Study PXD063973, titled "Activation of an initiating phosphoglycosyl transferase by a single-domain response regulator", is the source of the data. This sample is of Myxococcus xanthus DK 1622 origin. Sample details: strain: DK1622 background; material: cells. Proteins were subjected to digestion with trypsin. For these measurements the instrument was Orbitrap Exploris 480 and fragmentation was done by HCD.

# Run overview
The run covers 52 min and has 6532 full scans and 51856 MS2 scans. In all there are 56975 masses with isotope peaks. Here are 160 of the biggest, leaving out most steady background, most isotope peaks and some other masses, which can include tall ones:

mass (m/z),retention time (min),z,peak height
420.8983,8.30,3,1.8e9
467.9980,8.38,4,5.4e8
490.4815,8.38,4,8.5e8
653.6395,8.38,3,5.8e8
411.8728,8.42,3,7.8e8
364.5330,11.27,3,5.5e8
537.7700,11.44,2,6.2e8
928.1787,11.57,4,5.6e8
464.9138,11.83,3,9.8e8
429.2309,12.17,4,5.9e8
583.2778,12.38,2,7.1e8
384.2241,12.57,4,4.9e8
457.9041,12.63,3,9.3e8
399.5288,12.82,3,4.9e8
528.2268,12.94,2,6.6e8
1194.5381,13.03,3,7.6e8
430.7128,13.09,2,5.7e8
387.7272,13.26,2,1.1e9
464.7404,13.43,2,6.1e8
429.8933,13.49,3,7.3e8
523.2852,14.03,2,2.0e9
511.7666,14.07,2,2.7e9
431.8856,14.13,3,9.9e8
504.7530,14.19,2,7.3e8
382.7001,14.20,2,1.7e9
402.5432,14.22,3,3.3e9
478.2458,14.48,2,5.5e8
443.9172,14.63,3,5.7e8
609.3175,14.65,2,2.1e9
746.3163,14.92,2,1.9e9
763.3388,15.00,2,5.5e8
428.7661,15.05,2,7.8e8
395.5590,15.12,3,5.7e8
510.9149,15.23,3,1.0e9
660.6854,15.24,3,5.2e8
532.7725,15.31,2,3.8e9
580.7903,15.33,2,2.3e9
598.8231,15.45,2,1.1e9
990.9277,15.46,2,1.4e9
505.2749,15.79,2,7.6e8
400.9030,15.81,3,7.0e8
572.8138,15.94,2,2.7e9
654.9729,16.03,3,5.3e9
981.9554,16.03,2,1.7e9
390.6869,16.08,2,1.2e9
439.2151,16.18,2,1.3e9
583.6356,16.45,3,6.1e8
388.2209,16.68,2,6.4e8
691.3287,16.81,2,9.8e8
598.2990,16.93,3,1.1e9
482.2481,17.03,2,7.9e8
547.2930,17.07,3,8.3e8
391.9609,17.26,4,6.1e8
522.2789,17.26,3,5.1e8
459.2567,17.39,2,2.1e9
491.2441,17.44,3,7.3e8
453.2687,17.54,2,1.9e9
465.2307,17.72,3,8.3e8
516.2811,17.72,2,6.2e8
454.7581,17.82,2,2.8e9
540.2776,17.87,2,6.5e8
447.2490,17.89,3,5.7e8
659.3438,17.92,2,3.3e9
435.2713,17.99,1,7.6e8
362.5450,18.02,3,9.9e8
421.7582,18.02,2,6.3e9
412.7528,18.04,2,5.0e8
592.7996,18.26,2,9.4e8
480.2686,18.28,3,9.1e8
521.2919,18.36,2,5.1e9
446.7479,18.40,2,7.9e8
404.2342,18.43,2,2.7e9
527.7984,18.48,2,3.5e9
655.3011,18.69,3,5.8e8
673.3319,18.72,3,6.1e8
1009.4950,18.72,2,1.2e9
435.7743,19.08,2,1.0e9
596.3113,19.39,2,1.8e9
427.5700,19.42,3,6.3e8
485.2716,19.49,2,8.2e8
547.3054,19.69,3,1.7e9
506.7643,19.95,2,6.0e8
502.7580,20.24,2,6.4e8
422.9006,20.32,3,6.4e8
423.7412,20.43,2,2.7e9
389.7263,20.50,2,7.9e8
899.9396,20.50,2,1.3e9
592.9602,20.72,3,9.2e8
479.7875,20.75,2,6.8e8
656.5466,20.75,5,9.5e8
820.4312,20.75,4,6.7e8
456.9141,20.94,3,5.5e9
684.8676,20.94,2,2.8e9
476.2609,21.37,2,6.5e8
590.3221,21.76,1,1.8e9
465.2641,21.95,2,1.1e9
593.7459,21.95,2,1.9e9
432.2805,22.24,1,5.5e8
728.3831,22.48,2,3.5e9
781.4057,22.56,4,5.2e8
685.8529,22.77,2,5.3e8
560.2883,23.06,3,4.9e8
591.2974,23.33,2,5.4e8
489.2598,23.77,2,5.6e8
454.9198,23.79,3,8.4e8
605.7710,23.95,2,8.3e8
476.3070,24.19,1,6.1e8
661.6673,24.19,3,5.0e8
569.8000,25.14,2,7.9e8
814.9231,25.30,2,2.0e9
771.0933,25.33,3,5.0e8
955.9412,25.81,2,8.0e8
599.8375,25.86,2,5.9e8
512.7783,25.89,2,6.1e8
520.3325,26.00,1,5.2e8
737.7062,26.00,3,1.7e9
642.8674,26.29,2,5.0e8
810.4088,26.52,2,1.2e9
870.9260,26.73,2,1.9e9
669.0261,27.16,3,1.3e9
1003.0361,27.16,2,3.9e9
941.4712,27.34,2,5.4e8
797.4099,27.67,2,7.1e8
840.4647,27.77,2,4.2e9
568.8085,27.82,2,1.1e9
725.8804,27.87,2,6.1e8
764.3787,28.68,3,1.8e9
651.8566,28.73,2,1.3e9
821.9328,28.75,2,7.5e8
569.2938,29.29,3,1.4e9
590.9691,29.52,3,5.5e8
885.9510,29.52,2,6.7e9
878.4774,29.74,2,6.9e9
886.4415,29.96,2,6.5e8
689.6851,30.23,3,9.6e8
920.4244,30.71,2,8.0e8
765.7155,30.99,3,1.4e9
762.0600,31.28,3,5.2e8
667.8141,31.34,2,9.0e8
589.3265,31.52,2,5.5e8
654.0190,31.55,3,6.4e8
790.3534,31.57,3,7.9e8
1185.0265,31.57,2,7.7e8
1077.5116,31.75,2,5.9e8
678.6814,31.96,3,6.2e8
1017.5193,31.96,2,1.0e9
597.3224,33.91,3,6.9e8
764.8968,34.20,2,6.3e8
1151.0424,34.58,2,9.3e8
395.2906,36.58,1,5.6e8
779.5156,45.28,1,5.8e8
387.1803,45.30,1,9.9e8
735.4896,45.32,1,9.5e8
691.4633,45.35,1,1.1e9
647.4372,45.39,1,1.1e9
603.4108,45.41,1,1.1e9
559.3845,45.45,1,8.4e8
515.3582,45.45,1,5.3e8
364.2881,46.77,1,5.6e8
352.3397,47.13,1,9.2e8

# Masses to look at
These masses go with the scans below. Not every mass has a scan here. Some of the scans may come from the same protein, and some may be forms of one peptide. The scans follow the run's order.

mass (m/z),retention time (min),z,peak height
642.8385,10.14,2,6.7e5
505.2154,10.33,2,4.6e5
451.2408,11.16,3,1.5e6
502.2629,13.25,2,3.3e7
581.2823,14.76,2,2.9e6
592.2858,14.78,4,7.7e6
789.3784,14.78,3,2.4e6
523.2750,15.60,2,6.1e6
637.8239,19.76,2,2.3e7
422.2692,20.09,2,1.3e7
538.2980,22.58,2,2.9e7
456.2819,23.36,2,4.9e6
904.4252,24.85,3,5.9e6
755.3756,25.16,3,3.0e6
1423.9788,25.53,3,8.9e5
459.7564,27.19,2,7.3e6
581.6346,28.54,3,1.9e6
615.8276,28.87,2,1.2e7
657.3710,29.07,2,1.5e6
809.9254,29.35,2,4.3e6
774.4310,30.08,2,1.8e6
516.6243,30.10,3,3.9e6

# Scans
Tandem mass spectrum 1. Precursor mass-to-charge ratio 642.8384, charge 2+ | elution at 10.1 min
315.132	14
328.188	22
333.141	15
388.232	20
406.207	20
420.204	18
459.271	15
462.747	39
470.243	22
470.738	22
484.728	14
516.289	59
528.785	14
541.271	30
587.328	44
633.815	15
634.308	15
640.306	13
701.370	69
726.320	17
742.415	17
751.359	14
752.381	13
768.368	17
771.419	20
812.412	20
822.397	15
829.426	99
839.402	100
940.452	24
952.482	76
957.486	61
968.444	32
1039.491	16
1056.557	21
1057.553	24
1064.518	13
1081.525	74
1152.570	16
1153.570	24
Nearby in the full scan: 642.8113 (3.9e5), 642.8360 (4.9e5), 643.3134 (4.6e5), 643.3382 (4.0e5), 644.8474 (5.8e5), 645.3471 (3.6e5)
ID: VEVQQNAGAAAAR (confident, 99%)
Source protein: Glycosyl transferase, group 2 family protein (MXAN_7448, Q1CVM0)
Fragment assignments:
315.132	14	none
328.188	22	b3
333.141	15	none
388.232	20	y4
406.207	20	none
420.204	18	none
459.271	15	y5
462.747	39	none
470.243	22	none
470.738	22	y10-NH3²⁺
484.728	14	none
516.289	59	y6
528.785	14	y11²⁺
541.271	30	none
587.328	44	y7
633.815	15	none
634.308	15	none
640.306	13	none
701.370	69	y8
726.320	17	none
742.415	17	none
751.359	14	none
752.381	13	none
768.368	17	none
771.419	20	none
812.412	20	y9-NH3
822.397	15	none
829.426	99	y9
839.402	100	none
940.452	24	y10-NH3
952.482	76	none
957.486	61	y10
968.444	32	none
1039.491	16	none
1056.557	21	y11
1057.553	24	y11 iso1
1064.518	13	none
1081.525	74	none
1152.570	16	none
1153.570	24	none

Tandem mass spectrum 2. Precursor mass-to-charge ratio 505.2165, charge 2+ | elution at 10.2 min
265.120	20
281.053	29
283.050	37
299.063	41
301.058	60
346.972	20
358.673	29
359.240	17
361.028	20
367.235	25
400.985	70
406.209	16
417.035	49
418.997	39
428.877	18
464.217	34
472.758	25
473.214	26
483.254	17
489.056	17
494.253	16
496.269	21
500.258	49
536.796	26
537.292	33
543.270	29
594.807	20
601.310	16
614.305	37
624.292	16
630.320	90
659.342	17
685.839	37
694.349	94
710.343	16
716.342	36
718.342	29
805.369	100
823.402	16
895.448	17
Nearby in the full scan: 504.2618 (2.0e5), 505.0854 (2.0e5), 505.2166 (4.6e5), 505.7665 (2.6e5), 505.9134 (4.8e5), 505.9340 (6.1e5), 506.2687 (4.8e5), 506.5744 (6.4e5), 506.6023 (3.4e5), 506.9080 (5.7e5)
ID: GM[Oxidation]SDEDLAR (probable, 90%)
Source protein: RNA methyltransferase, TrmH family (MXAN_2082, Q1DAL2)
Fragment assignments:
265.120	20	none
281.053	29	none
283.050	37	none
299.063	41	none
301.058	60	none
346.972	20	none
358.673	29	none
359.240	17	y3
361.028	20	none
367.235	25	none
400.985	70	none
406.209	16	none
417.035	49	none
418.997	39	none
428.877	18	none
464.217	34	none
472.758	25	none
473.214	26	p-CH4SO²⁺
483.254	17	none
489.056	17	none
494.253	16	none
496.269	21	none
500.258	49	none
536.796	26	none
537.292	33	none
543.270	29	none
594.807	20	none
601.310	16	none
614.305	37	none
624.292	16	none
630.320	90	none
659.342	17	none
685.839	37	none
694.349	94	none
710.343	16	none
716.342	36	none
718.342	29	y6
805.369	100	y7
823.402	16	none
895.448	17	none

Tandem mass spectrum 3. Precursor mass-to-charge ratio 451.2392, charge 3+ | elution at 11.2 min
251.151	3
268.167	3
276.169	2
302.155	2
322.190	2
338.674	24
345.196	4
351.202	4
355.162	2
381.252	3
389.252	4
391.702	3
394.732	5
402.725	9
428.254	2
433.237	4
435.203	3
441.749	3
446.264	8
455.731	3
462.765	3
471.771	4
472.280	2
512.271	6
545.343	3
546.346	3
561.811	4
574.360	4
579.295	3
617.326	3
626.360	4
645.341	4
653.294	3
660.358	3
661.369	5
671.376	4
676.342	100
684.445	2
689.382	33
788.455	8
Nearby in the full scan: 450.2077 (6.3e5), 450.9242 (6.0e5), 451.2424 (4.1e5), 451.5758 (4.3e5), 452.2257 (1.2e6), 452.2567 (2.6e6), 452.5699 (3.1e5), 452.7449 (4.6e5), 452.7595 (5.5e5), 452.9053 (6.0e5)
ID: TQVLAGHGANVER (possible, 60%); else PPRMHRDVTSR (unlikely, 10%)
More than one sequence is compatible with the scan.
Source protein: Phosphoserine phosphatase (serB, Q1DDC4), if the peptide is right
Fragment assignments (top candidate):
251.151	3	none
268.167	3	none
276.169	2	none
302.155	2	none
322.190	2	none
338.674	24	none
345.196	4	b7-H2O²⁺
351.202	4	none
355.162	2	none
381.252	3	none
389.252	4	none
391.702	3	y7²⁺
394.732	5	none
402.725	9	none
428.254	2	none
433.237	4	none
435.203	3	none
441.749	3	none
446.264	8	none
455.731	3	y9²⁺
462.765	3	none
471.771	4	none
472.280	2	none
512.271	6	y10²⁺
545.343	3	none
546.346	3	none
561.811	4	y11²⁺
574.360	4	none
579.295	3	none
617.326	3	y12-NH3²⁺
626.360	4	none
645.341	4	y6
653.294	3	none
660.358	3	none
661.369	5	none
671.376	4	none
676.342	100	none
684.445	2	none
689.382	33	b7-H2O
788.455	8	none

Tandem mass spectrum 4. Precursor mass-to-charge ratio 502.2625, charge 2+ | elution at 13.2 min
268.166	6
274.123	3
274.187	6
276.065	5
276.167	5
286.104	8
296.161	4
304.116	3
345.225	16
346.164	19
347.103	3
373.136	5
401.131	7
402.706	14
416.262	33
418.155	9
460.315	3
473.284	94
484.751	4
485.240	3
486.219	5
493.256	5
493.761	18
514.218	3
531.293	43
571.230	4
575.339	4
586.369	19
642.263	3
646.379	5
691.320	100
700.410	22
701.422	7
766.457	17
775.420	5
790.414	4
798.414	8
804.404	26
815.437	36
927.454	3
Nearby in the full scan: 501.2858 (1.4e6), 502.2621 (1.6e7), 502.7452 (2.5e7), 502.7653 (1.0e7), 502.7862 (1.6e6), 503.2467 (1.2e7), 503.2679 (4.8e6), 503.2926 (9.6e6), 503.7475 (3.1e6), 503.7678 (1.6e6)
ID: STDNLGAVAR (confident, 99%)
Source protein: RNA methyltransferase, TrmH family (MXAN_2082, Q1DAL2)
Fragment assignments:
268.166	6	none
274.123	3	none
274.187	6	none
276.065	5	none
276.167	5	none
286.104	8	b3-H2O
296.161	4	none
304.116	3	b3
345.225	16	y3
346.164	19	none
347.103	3	none
373.136	5	none
401.131	7	b4-NH3
402.706	14	none
416.262	33	y4
418.155	9	b4
460.315	3	none
473.284	94	y5
484.751	4	none
485.240	3	none
486.219	5	none
493.256	5	p-H2O²⁺
493.761	18	none
514.218	3	b5-NH3
531.293	43	none
571.230	4	none
575.339	4	none
586.369	19	y6
642.263	3	none
646.379	5	none
691.320	100	none
700.410	22	y7
701.422	7	none
766.457	17	none
775.420	5	none
790.414	4	none
798.414	8	y8-NH3
804.404	26	none
815.437	36	y8
927.454	3	none

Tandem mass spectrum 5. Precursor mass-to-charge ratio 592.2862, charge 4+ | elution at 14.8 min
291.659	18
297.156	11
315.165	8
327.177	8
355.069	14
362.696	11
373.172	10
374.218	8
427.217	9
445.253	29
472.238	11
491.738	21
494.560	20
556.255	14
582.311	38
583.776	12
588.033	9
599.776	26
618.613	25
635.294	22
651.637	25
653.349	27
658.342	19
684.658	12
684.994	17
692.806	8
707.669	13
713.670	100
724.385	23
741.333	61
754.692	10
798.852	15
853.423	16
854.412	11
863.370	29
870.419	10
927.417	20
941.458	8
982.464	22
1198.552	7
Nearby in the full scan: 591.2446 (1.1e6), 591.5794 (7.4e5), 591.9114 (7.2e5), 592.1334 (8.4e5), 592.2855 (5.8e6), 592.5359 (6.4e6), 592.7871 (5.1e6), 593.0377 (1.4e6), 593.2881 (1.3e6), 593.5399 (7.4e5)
ID: NLSVVKEDPDASEEEAAHAQAR (confident, 99%)
Source protein: Aromatic amino acid hydroxylase, biopterin-dependent (MXAN_5127, Q1D242)
Fragment assignments:
291.659	18	y5²⁺
297.156	11	b3-H2O
315.165	8	b3
327.177	8	y6²⁺
355.069	14	none
362.696	11	y7²⁺
373.172	10	internal KED
374.218	8	y3
427.217	9	y8²⁺
445.253	29	y4
472.238	11	internal VKED
491.738	21	y9²⁺
494.560	20	y14³⁺
556.255	14	y10²⁺
582.311	38	y5
583.776	12	none
588.033	9	p-NH3⁴⁺
599.776	26	y11²⁺
618.613	25	y17³⁺
635.294	22	y12²⁺
651.637	25	y18³⁺
653.349	27	y6
658.342	19	none
684.658	12	y19³⁺
684.994	17	y19³⁺ iso1
692.806	8	y13²⁺
707.669	13	b20³⁺
713.670	100	y20³⁺
724.385	23	y7
741.333	61	y14²⁺
754.692	10	none
798.852	15	y15²⁺
853.423	16	y8
854.412	11	none
863.370	29	y16²⁺
870.419	10	none
927.417	20	y17²⁺
941.458	8	none
982.464	22	y9
1198.552	7	y11

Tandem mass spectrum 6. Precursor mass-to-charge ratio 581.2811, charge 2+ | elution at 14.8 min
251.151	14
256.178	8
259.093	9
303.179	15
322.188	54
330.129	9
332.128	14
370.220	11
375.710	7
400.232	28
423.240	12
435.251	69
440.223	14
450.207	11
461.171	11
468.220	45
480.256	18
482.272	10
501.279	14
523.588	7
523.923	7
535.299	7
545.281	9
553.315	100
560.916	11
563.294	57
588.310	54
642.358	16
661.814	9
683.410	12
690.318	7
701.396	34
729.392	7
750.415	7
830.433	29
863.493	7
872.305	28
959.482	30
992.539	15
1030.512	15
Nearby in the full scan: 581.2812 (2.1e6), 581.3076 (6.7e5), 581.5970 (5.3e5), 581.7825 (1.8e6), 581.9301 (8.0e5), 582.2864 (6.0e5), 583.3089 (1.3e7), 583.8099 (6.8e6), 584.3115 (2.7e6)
ID: MAEELSTPGAR (confident, 99%)
Source protein: Glycosyl transferase, group 2 family protein (MXAN_7448, Q1CVM0)
Fragment assignments:
251.151	14	none
256.178	8	none
259.093	9	none
303.179	15	y3
322.188	54	none
330.129	9	internal AEE
332.128	14	b3
370.220	11	none
375.710	7	none
400.232	28	y4
423.240	12	none
435.251	69	none
440.223	14	none
450.207	11	none
461.171	11	b4
468.220	45	none
480.256	18	none
482.272	10	none
501.279	14	y5
523.588	7	none
523.923	7	none
535.299	7	none
545.281	9	none
553.315	100	none
560.916	11	none
563.294	57	none
588.310	54	y6
642.358	16	none
661.814	9	none
683.410	12	none
690.318	7	none
701.396	34	y7
729.392	7	none
750.415	7	none
830.433	29	y8
863.493	7	none
872.305	28	none
959.482	30	y9
992.539	15	none
1030.512	15	y10

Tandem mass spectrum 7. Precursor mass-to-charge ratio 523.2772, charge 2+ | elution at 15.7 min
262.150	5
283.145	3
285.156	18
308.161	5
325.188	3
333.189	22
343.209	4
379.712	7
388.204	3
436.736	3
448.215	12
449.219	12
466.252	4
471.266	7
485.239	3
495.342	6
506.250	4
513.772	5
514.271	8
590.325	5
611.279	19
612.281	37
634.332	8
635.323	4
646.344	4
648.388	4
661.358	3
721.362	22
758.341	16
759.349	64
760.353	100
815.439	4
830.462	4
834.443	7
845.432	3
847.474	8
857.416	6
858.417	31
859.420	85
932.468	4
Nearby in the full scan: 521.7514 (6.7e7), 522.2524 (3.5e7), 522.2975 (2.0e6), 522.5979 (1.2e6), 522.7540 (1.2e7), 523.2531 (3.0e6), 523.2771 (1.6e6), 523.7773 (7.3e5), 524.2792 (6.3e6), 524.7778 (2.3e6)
ID: NPLSYQAPR (probable, 90%)
Source protein: TonB-dependent transporter Oar (oar, P38370)
Fragment assignments:
262.150	5	none
283.145	3	none
285.156	18	none
308.161	5	b3-NH3
325.188	3	b3
333.189	22	none
343.209	4	y3
379.712	7	none
388.204	3	none
436.736	3	none
448.215	12	none
449.219	12	none
466.252	4	y8²⁺
471.266	7	y4
485.239	3	none
495.342	6	none
506.250	4	none
513.772	5	none
514.271	8	p-H2O²⁺
590.325	5	none
611.279	19	none
612.281	37	none
634.332	8	y5
635.323	4	none
646.344	4	none
648.388	4	none
661.358	3	none
721.362	22	y6
758.341	16	none
759.349	64	none
760.353	100	none
815.439	4	none
830.462	4	none
834.443	7	y7
845.432	3	none
847.474	8	none
857.416	6	none
858.417	31	none
859.420	85	none
932.468	4	none

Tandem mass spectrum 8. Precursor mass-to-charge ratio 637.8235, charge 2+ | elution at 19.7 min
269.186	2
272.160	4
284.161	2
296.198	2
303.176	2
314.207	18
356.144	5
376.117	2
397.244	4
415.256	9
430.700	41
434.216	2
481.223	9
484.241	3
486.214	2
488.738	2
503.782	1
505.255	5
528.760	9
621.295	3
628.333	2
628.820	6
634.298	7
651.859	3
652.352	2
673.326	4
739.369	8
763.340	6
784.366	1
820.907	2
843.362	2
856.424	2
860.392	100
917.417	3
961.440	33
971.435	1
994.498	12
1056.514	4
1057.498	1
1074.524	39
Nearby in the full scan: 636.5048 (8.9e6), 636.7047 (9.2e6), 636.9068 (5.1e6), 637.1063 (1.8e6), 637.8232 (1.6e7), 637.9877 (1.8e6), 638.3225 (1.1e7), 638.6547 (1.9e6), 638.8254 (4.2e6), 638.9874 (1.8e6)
ID: TVLTPEEAMQR (confident, 99%)
Source protein: RNA methyltransferase, TrmH family (MXAN_2082, Q1DAL2)
Fragment assignments:
269.186	2	none
272.160	4	none
284.161	2	none
296.198	2	b3-H2O
303.176	2	y2
314.207	18	b3
356.144	5	internal PEE
376.117	2	none
397.244	4	b4-H2O
415.256	9	b4
430.700	41	y7²⁺
434.216	2	y3
481.223	9	y8²⁺
484.241	3	none
486.214	2	none
488.738	2	none
503.782	1	none
505.255	5	y4
528.760	9	y9-H2O²⁺
621.295	3	none
628.333	2	none
628.820	6	p-H2O²⁺
634.298	7	y5
651.859	3	none
652.352	2	none
673.326	4	none
739.369	8	none
763.340	6	y6
784.366	1	none
820.907	2	none
843.362	2	y7-NH3
856.424	2	none
860.392	100	y7
917.417	3	none
961.440	33	y8
971.435	1	none
994.498	12	none
1056.514	4	y9-H2O
1057.498	1	y9-NH3
1074.524	39	y9

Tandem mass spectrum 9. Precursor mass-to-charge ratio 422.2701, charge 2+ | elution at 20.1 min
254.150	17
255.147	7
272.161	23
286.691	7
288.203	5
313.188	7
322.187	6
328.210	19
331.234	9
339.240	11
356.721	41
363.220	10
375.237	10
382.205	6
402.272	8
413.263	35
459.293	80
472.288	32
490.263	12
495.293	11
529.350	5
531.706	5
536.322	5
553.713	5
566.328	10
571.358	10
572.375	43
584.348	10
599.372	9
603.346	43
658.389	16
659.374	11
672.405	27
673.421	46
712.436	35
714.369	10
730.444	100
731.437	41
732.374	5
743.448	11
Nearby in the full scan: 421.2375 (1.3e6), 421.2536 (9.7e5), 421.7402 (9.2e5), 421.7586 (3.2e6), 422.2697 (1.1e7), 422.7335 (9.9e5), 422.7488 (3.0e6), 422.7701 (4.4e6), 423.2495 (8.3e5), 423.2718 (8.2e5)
ID: LGTLGALAK (confident, 99%)
Source protein: RNA methyltransferase, TrmH family (MXAN_2082, Q1DAL2)
Fragment assignments:
254.150	17	b3-H2O
255.147	7	none
272.161	23	b3
286.691	7	y6²⁺
288.203	5	none
313.188	7	internal GALA
322.187	6	none
328.210	19	y7-H2O²⁺
331.234	9	y3
339.240	11	none
356.721	41	y8-H2O²⁺
363.220	10	none
375.237	10	none
382.205	6	none
402.272	8	y4
413.263	35	p-H2O²⁺
459.293	80	y5
472.288	32	none
490.263	12	none
495.293	11	b6-H2O
529.350	5	none
531.706	5	none
536.322	5	none
553.713	5	none
566.328	10	none
571.358	10	none
572.375	43	y6
584.348	10	none
599.372	9	none
603.346	43	none
658.389	16	none
659.374	11	none
672.405	27	none
673.421	46	y7
712.436	35	y8-H2O
714.369	10	none
730.444	100	y8
731.437	41	none
732.374	5	none
743.448	11	none

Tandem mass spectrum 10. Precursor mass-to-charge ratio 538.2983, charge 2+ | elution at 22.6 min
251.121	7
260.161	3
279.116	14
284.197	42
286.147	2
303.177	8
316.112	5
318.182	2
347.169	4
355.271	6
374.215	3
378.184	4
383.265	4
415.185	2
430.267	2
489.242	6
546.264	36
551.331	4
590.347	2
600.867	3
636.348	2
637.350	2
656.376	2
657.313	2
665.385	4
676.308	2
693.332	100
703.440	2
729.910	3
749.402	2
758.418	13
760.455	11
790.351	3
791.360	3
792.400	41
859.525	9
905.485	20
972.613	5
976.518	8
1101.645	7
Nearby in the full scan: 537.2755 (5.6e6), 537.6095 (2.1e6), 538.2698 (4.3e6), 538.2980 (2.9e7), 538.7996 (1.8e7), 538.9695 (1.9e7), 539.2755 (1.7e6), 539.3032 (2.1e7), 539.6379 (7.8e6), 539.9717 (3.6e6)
ID: VALVFGGEQR (confident, 99%)
Source protein: RNA methyltransferase, TrmH family (MXAN_2082, Q1DAL2)
Fragment assignments:
251.121	7	none
260.161	3	none
279.116	14	none
284.197	42	b3
286.147	2	y2-NH3
303.177	8	y2
316.112	5	none
318.182	2	none
347.169	4	y6²⁺
355.271	6	a4
374.215	3	none
378.184	4	none
383.265	4	b4
415.185	2	none
430.267	2	none
489.242	6	y4
546.264	36	y5
551.331	4	none
590.347	2	none
600.867	3	none
636.348	2	none
637.350	2	none
656.376	2	none
657.313	2	none
665.385	4	none
676.308	2	y6-NH3
693.332	100	y6
703.440	2	none
729.910	3	none
749.402	2	none
758.418	13	none
760.455	11	none
790.351	3	none
791.360	3	none
792.400	41	y7
859.525	9	none
905.485	20	y8
972.613	5	none
976.518	8	y9
1101.645	7	none
Another precursor seems to contribute: VGEEVEIVGIKDTVK (3+), giving b4 at 415.185, y5 at 590.347, y6 at 703.440, y7 at 760.455, y8 at 859.525, y9 at 972.613, y10 at 1101.645

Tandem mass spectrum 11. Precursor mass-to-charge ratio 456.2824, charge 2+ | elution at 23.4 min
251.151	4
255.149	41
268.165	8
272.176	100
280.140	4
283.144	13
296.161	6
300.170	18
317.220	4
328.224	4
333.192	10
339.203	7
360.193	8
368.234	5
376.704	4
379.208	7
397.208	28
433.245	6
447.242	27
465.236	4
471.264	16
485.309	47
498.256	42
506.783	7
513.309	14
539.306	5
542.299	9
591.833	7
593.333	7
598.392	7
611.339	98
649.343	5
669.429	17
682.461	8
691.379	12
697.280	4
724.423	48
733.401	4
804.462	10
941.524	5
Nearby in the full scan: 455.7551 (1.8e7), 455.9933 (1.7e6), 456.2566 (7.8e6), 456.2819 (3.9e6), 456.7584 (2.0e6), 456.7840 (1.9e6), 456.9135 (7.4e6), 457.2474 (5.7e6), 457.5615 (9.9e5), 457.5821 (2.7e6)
ID: ELALPAVAK (probable, 90%)
Source protein: Aromatic amino acid hydroxylase, biopterin-dependent (MXAN_5127, Q1D242)
Fragment assignments:
251.151	4	none
255.149	41	none
268.165	8	none
272.176	100	none
280.140	4	none
283.144	13	none
296.161	6	b3-H2O
300.170	18	none
317.220	4	y3
328.224	4	none
333.192	10	none
339.203	7	none
360.193	8	none
368.234	5	none
376.704	4	none
379.208	7	none
397.208	28	none
433.245	6	none
447.242	27	none
465.236	4	none
471.264	16	none
485.309	47	y5
498.256	42	none
506.783	7	none
513.309	14	none
539.306	5	none
542.299	9	none
591.833	7	none
593.333	7	none
598.392	7	y6
611.339	98	none
649.343	5	none
669.429	17	y7
682.461	8	none
691.379	12	none
697.280	4	none
724.423	48	none
733.401	4	none
804.462	10	none
941.524	5	none
Another precursor seems to contribute: WIITYSK (2+), giving b2 at 300.170, y3 at 397.208, y4 at 498.256, y5 at 611.339, y6 at 724.423

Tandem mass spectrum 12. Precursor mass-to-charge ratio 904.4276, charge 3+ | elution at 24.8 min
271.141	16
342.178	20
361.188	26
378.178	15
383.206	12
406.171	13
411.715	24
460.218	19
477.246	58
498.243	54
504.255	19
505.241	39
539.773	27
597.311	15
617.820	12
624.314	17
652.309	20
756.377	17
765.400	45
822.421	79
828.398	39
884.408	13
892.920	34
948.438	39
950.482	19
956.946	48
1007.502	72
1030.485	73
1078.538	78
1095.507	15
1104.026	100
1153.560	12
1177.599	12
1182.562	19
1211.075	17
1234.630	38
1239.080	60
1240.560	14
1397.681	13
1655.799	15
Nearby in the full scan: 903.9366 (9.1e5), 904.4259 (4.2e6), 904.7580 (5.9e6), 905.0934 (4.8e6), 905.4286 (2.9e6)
ID: AYGGGVFFQEGSNYGVAGQGPAVHDAR (confident, 99%)
Source protein: TonB-dependent transporter Oar (oar, P38370)
Fragment assignments:
271.141	16	internal GGGV
342.178	20	none
361.188	26	y3
378.178	15	a5
383.206	12	y7²⁺
406.171	13	b5
411.715	24	y8²⁺
460.218	19	none
477.246	58	a6
498.243	54	y4
504.255	19	y10²⁺
505.241	39	b6
539.773	27	y11²⁺
597.311	15	y5
617.820	12	y13²⁺
624.314	17	a7
652.309	20	b7
756.377	17	y15²⁺
765.400	45	y7
822.421	79	y8
828.398	39	y17²⁺
884.408	13	y18-NH3²⁺
892.920	34	y18²⁺
948.438	39	y19-NH3²⁺
950.482	19	y9
956.946	48	y19²⁺
1007.502	72	y10
1030.485	73	y20²⁺
1078.538	78	y11
1095.507	15	none
1104.026	100	y21²⁺
1153.560	12	y22²⁺
1177.599	12	y12
1182.562	19	none
1211.075	17	none
1234.630	38	y13
1239.080	60	y25²⁺
1240.560	14	none
1397.681	13	y14
1655.799	15	y17

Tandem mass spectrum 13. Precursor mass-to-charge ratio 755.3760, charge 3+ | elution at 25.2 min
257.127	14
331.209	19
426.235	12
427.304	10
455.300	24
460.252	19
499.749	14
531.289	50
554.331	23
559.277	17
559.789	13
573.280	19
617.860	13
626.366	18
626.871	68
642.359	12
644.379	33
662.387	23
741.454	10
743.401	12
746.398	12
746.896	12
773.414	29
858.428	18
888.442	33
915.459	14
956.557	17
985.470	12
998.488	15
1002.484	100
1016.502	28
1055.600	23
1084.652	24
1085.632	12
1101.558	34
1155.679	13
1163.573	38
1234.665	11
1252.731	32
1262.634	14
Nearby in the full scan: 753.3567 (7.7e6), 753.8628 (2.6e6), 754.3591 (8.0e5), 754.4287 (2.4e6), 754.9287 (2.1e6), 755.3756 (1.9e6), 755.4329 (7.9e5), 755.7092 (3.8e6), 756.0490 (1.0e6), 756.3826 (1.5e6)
ID: IRDLGSTN[Deamidated]GTFVNDELAEGVR (confident, 98%)
Source protein: diguanylate cyclase (MXAN_4029, Q1D565)
Fragment assignments:
257.127	14	none
331.209	19	y3
426.235	12	none
427.304	10	none
455.300	24	none
460.252	19	y4
499.749	14	b10-H2O²⁺
531.289	50	y5
554.331	23	none
559.277	17	none
559.789	13	none
573.280	19	b11-H2O²⁺
617.860	13	none
626.366	18	y6-H2O
626.871	68	none
642.359	12	b6
644.379	33	y6
662.387	23	none
741.454	10	none
743.401	12	b7
746.398	12	none
746.896	12	none
773.414	29	y7
858.428	18	b8
888.442	33	y8
915.459	14	b9
956.557	17	none
985.470	12	y9-NH3
998.488	15	b10-H2O
1002.484	100	y9
1016.502	28	b10
1055.600	23	none
1084.652	24	none
1085.632	12	none
1101.558	34	y10
1155.679	13	none
1163.573	38	b11
1234.665	11	none
1252.731	32	none
1262.634	14	b12

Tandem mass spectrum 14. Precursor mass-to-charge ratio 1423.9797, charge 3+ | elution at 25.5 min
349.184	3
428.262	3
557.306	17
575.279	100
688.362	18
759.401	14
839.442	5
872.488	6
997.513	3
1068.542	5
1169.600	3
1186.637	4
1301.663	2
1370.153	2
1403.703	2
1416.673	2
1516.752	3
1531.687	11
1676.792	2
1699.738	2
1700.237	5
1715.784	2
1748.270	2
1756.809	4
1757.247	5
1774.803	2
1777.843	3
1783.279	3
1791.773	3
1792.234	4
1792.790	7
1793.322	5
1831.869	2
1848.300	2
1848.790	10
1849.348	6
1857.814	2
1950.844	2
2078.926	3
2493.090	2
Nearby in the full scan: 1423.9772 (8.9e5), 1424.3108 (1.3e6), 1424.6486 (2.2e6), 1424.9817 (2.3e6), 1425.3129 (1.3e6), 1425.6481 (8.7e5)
ID: RSLAEPGQGTATSC[Carbamidomethyl]DPSSFESQQATC[Carbamidomethyl]NTDSNLLAIPESSR (confident, 99%)
Source protein: TonB-dependent transporter Oar (oar, P38370)
Fragment assignments:
349.184	3	y3
428.262	3	b4
557.306	17	b5
575.279	100	y5
688.362	18	y6
759.401	14	y7
839.442	5	b8
872.488	6	y8
997.513	3	b10
1068.542	5	b11
1169.600	3	b12
1186.637	4	y11
1301.663	2	y12
1370.153	2	y25²⁺
1403.703	2	none
1416.673	2	b14
1516.752	3	y14
1531.687	11	b15
1676.792	2	y15
1699.738	2	b32²⁺
1700.237	5	b32²⁺ iso1
1715.784	2	b17
1748.270	2	none
1756.809	4	none
1757.247	5	none
1774.803	2	none
1777.843	3	y16
1783.279	3	b34-NH3²⁺
1791.773	3	b34²⁺
1792.234	4	none
1792.790	7	none
1793.322	5	none
1831.869	2	y17-NH3
1848.300	2	b35²⁺
1848.790	10	y35-NH3²⁺
1849.348	6	none
1857.814	2	none
1950.844	2	none
2078.926	3	b20
2493.090	2	b24

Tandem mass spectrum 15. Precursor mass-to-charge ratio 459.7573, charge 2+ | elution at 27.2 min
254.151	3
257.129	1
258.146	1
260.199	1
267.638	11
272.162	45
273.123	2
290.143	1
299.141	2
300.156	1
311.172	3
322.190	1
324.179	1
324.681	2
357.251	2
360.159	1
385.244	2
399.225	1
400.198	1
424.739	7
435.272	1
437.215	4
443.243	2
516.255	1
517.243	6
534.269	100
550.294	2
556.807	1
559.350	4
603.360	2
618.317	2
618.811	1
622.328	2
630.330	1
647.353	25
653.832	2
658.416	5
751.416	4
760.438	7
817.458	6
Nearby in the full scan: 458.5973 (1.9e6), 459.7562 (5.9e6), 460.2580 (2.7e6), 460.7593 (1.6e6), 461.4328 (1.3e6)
ID: TGLLPFDR (confident, 99%)
Source protein: TonB-dependent transporter Oar (oar, P38370)
Fragment assignments:
254.151	3	b3-H2O
257.129	1	none
258.146	1	none
260.199	1	none
267.638	11	y4²⁺
272.162	45	b3
273.123	2	y2-NH3
290.143	1	y2
299.141	2	none
300.156	1	none
311.172	3	none
322.190	1	none
324.179	1	y5²⁺
324.681	2	none
357.251	2	a4
360.159	1	internal PFD
385.244	2	b4
399.225	1	none
400.198	1	none
424.739	7	none
435.272	1	none
437.215	4	y3
443.243	2	none
516.255	1	y4-H2O
517.243	6	y4-NH3
534.269	100	y4
550.294	2	none
556.807	1	none
559.350	4	none
603.360	2	none
618.317	2	none
618.811	1	none
622.328	2	none
630.330	1	y5-NH3
647.353	25	y5
653.832	2	none
658.416	5	none
751.416	4	none
760.438	7	y6
817.458	6	y7

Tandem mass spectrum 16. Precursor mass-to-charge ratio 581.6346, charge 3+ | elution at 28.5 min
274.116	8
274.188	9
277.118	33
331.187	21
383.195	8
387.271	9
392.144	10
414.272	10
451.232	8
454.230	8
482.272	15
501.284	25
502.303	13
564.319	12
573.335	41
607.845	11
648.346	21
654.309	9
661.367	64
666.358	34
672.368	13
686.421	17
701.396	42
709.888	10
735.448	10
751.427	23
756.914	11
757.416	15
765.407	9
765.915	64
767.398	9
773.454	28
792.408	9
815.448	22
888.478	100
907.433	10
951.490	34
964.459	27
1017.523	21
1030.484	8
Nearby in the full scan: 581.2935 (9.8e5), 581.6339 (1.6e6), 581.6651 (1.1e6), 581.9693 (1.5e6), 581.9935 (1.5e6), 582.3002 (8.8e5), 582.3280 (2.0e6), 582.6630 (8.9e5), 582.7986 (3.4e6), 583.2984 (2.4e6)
ID: IRPDPSIGDMPLFER (confident, 99%)
Source protein: Glycosyl transferase, group 2 family protein (MXAN_7448, Q1CVM0)
Fragment assignments:
274.116	8	none
274.188	9	none
277.118	33	none
331.187	21	y5²⁺
383.195	8	none
387.271	9	none
392.144	10	none
414.272	10	none
451.232	8	y3
454.230	8	none
482.272	15	b4
501.284	25	none
502.303	13	none
564.319	12	y4
573.335	41	none
607.845	11	none
648.346	21	b6-H2O
654.309	9	none
661.367	64	y5
666.358	34	b6
672.368	13	none
686.421	17	none
701.396	42	none
709.888	10	none
735.448	10	none
751.427	23	none
756.914	11	none
757.416	15	none
765.407	9	none
765.915	64	none
767.398	9	none
773.454	28	none
792.408	9	y6
815.448	22	none
888.478	100	none
907.433	10	y7
951.490	34	b9
964.459	27	y8
1017.523	21	none
1030.484	8	none

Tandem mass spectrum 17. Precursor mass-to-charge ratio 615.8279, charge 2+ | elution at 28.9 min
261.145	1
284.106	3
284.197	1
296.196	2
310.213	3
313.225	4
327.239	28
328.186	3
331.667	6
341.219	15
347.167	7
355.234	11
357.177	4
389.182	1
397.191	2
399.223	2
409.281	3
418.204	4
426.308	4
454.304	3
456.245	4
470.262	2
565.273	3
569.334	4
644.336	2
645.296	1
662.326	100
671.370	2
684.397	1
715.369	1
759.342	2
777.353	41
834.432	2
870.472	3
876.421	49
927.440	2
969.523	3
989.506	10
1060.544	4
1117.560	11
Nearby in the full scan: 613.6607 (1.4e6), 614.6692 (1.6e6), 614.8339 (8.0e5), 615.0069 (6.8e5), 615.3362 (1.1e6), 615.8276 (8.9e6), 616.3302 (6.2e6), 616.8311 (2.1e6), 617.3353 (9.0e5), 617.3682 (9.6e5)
ID: IGAIVDPFAN[Deamidated]GR (probable, 95%)
Source protein: TonB-dependent transporter Oar (oar, P38370)
Fragment assignments:
261.145	1	none
284.106	3	none
284.197	1	internal AIV
296.196	2	none
310.213	3	none
313.225	4	none
327.239	28	a4
328.186	3	internal IVD
331.667	6	y6²⁺
341.219	15	internal GAIV
347.167	7	y3
355.234	11	b4
357.177	4	none
389.182	1	y7²⁺
397.191	2	none
399.223	2	internal AIVD
409.281	3	none
418.204	4	y4
426.308	4	a5
454.304	3	b5
456.245	4	none
470.262	2	none
565.273	3	y5
569.334	4	b6
644.336	2	none
645.296	1	y6-NH3
662.326	100	y6
671.370	2	none
684.397	1	none
715.369	1	none
759.342	2	y7-H2O
777.353	41	y7
834.432	2	none
870.472	3	none
876.421	49	y8
927.440	2	none
969.523	3	none
989.506	10	y9
1060.544	4	y10
1117.560	11	y11

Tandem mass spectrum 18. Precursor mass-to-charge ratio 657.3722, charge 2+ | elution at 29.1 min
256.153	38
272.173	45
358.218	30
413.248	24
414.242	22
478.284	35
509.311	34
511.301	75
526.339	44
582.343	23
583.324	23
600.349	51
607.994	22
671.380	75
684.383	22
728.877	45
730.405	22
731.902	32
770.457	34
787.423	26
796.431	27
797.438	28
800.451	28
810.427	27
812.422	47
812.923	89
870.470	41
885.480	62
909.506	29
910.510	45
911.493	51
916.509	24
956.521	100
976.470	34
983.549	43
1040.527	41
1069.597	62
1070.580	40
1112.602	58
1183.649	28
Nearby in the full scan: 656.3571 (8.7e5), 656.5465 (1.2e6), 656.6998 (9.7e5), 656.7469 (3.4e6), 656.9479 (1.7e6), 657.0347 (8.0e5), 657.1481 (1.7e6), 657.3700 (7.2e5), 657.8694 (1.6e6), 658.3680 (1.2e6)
ID: MLIADVASAGIPR (probable, 90%)
Fragment assignments:
256.153	38	none
272.173	45	y2
358.218	30	b3
413.248	24	none
414.242	22	none
478.284	35	none
509.311	34	none
511.301	75	none
526.339	44	none
582.343	23	y6-H2O
583.324	23	y6-NH3
600.349	51	y6
607.994	22	none
671.380	75	y7
684.383	22	none
728.877	45	none
730.405	22	none
731.902	32	none
770.457	34	y8
787.423	26	none
796.431	27	none
797.438	28	none
800.451	28	none
810.427	27	none
812.422	47	none
812.923	89	none
870.470	41	none
885.480	62	y9
909.506	29	none
910.510	45	none
911.493	51	none
916.509	24	none
956.521	100	y10
976.470	34	none
983.549	43	none
1040.527	41	none
1069.597	62	y11
1070.580	40	none
1112.602	58	none
1183.649	28	none

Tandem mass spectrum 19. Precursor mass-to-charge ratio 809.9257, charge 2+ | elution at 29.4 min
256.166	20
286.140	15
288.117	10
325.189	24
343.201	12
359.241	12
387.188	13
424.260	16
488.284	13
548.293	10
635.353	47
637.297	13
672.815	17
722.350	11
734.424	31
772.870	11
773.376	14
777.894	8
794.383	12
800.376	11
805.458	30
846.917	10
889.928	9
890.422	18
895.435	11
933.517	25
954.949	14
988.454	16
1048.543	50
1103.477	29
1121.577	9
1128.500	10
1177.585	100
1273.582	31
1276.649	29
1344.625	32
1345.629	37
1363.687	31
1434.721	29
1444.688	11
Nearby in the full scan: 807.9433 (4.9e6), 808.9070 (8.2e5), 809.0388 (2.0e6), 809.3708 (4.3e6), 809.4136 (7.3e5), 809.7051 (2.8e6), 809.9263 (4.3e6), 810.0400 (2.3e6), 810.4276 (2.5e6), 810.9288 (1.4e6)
ID: AIASVEDQAVFEAIR (confident, 99%)
Source protein: Aromatic amino acid hydroxylase, biopterin-dependent (MXAN_5127, Q1D242)
Fragment assignments:
256.166	20	b3
286.140	15	none
288.117	10	none
325.189	24	b4-H2O
343.201	12	b4
359.241	12	y3
387.188	13	none
424.260	16	b5-H2O
488.284	13	y4
548.293	10	none
635.353	47	y5
637.297	13	none
672.815	17	none
722.350	11	none
734.424	31	y6
772.870	11	none
773.376	14	none
777.894	8	none
794.383	12	none
800.376	11	none
805.458	30	y7
846.917	10	none
889.928	9	none
890.422	18	none
895.435	11	none
933.517	25	y8
954.949	14	none
988.454	16	none
1048.543	50	y9
1103.477	29	none
1121.577	9	none
1128.500	10	none
1177.585	100	y10
1273.582	31	none
1276.649	29	y11
1344.625	32	none
1345.629	37	none
1363.687	31	y12
1434.721	29	y13
1444.688	11	none
Another precursor seems to contribute: VADTMESFTVAGIDSTHDEMLR (3+), giving b3 at 286.140, b4 at 387.188, y6 at 800.376, y8 at 988.454, y9 at 1103.477, y11 at 1273.582, y12 at 1344.625

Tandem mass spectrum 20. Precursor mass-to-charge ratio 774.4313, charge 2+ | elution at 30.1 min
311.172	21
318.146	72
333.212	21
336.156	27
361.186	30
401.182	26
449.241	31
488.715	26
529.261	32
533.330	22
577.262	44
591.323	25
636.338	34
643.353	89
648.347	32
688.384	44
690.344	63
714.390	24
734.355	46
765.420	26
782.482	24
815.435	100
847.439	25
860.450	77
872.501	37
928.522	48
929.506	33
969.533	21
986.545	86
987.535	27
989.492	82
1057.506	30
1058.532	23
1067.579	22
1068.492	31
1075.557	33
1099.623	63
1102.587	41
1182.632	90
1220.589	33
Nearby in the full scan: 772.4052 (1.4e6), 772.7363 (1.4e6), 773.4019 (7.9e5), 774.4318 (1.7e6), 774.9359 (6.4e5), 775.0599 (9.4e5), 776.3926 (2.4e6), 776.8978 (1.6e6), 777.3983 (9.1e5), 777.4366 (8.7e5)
ID: ATYLLNALGTHVFK (probable, 90%)
Source protein: TonB-dependent transporter Oar (oar, P38370)
Fragment assignments:
311.172	21	none
318.146	72	b3-H2O
333.212	21	none
336.156	27	b3
361.186	30	none
401.182	26	none
449.241	31	b4
488.715	26	none
529.261	32	none
533.330	22	none
577.262	44	none
591.323	25	none
636.338	34	none
643.353	89	none
648.347	32	none
688.384	44	y6
690.344	63	none
714.390	24	none
734.355	46	none
765.420	26	none
782.482	24	none
815.435	100	none
847.439	25	none
860.450	77	none
872.501	37	y8
928.522	48	none
929.506	33	none
969.533	21	none
986.545	86	y9
987.535	27	none
989.492	82	none
1057.506	30	none
1058.532	23	none
1067.579	22	none
1068.492	31	none
1075.557	33	none
1099.623	63	y10
1102.587	41	none
1182.632	90	none
1220.589	33	none
Another precursor seems to contribute: KEVSEIENQYLEGLITDGER (3+), giving y3 at 361.186, y5 at 577.262, y6 at 690.344, y8 at 860.450, y9 at 989.492, b10 at 1220.589

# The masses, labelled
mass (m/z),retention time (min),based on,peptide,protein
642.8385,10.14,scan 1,VEVQQNAGAAAAR,"Glycosyl transferase, group 2 family protein (Q1CVM0)"
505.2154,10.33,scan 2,GM[Oxidation]SDEDLAR,"RNA methyltransferase, TrmH family (Q1DAL2)"
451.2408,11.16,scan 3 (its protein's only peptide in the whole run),TQVLAGHGANVER (uncertain),"serB, if the peptide is right (rests on one peptide)"
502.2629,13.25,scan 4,STDNLGAVAR,"RNA methyltransferase, TrmH family (Q1DAL2)"
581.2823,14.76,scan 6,MAEELSTPGAR,"Glycosyl transferase, group 2 family protein (Q1CVM0)"
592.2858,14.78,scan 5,NLSVVKEDPDASEEEAAHAQAR,"Aromatic amino acid hydroxylase, biopterin-dependent (Q1D242)"
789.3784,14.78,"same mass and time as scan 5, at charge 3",NLSVVKEDPDASEEEAAHAQAR,"Aromatic amino acid hydroxylase, biopterin-dependent (Q1D242)"
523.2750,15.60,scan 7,NPLSYQAPR,oar
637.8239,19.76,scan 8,TVLTPEEAMQR,"RNA methyltransferase, TrmH family (Q1DAL2)"
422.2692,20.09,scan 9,LGTLGALAK,"RNA methyltransferase, TrmH family (Q1DAL2)"
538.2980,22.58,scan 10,VALVFGGEQR,"RNA methyltransferase, TrmH family (Q1DAL2)"
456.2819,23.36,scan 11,ELALPAVAK,"Aromatic amino acid hydroxylase, biopterin-dependent (Q1D242)"
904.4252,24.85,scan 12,AYGGGVFFQEGSNYGVAGQGPAVHDAR,oar
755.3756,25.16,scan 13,IRDLGSTN[Deamidated]GTFVNDELAEGVR,diguanylate cyclase (Q1D565)
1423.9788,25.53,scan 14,RSLAEPGQGTATSC[Carbamidomethyl]DPSSFESQQATC[Carbamidomethyl]NTDSNLLAIPESSR,oar
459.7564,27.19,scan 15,TGLLPFDR,oar
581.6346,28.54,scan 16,IRPDPSIGDMPLFER,"Glycosyl transferase, group 2 family protein (Q1CVM0)"
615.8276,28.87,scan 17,IGAIVDPFAN[Deamidated]GR,oar
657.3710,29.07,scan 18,MLIADVASAGIPR,-
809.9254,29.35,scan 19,AIASVEDQAVFEAIR,"Aromatic amino acid hydroxylase, biopterin-dependent (Q1D242)"
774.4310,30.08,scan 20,ATYLLNALGTHVFK,oar
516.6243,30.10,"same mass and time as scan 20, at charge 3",ATYLLNALGTHVFK,oar

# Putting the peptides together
- Scans 1, 6 and 16: 3 peptides of Glycosyl transferase, group 2 family protein (MXAN_7448, Q1CVM0). These scans cover residues 67-79, 124-138 and 147-157 of its 337 residues.
- Scans 2, 4, 8, 9 and 10: 5 peptides of RNA methyltransferase, TrmH family (MXAN_2082, Q1DAL2). These scans cover residues 16-25, 91-101, 111-129 and 177-185 of its 243 residues.
- Scans 5, 11 and 19: 3 peptides of Aromatic amino acid hydroxylase, biopterin-dependent (MXAN_5127, Q1D242). These scans cover residues 158-194 and 418-426 of its 525 residues.
- Scans 7, 12, 14, 15, 17 and 20: 6 peptides of TonB-dependent transporter Oar (oar, P38370). These scans cover residues 531-544, 559-585, 657-668, 701-740, 885-892 and 1043-1051 of its 1061 residues.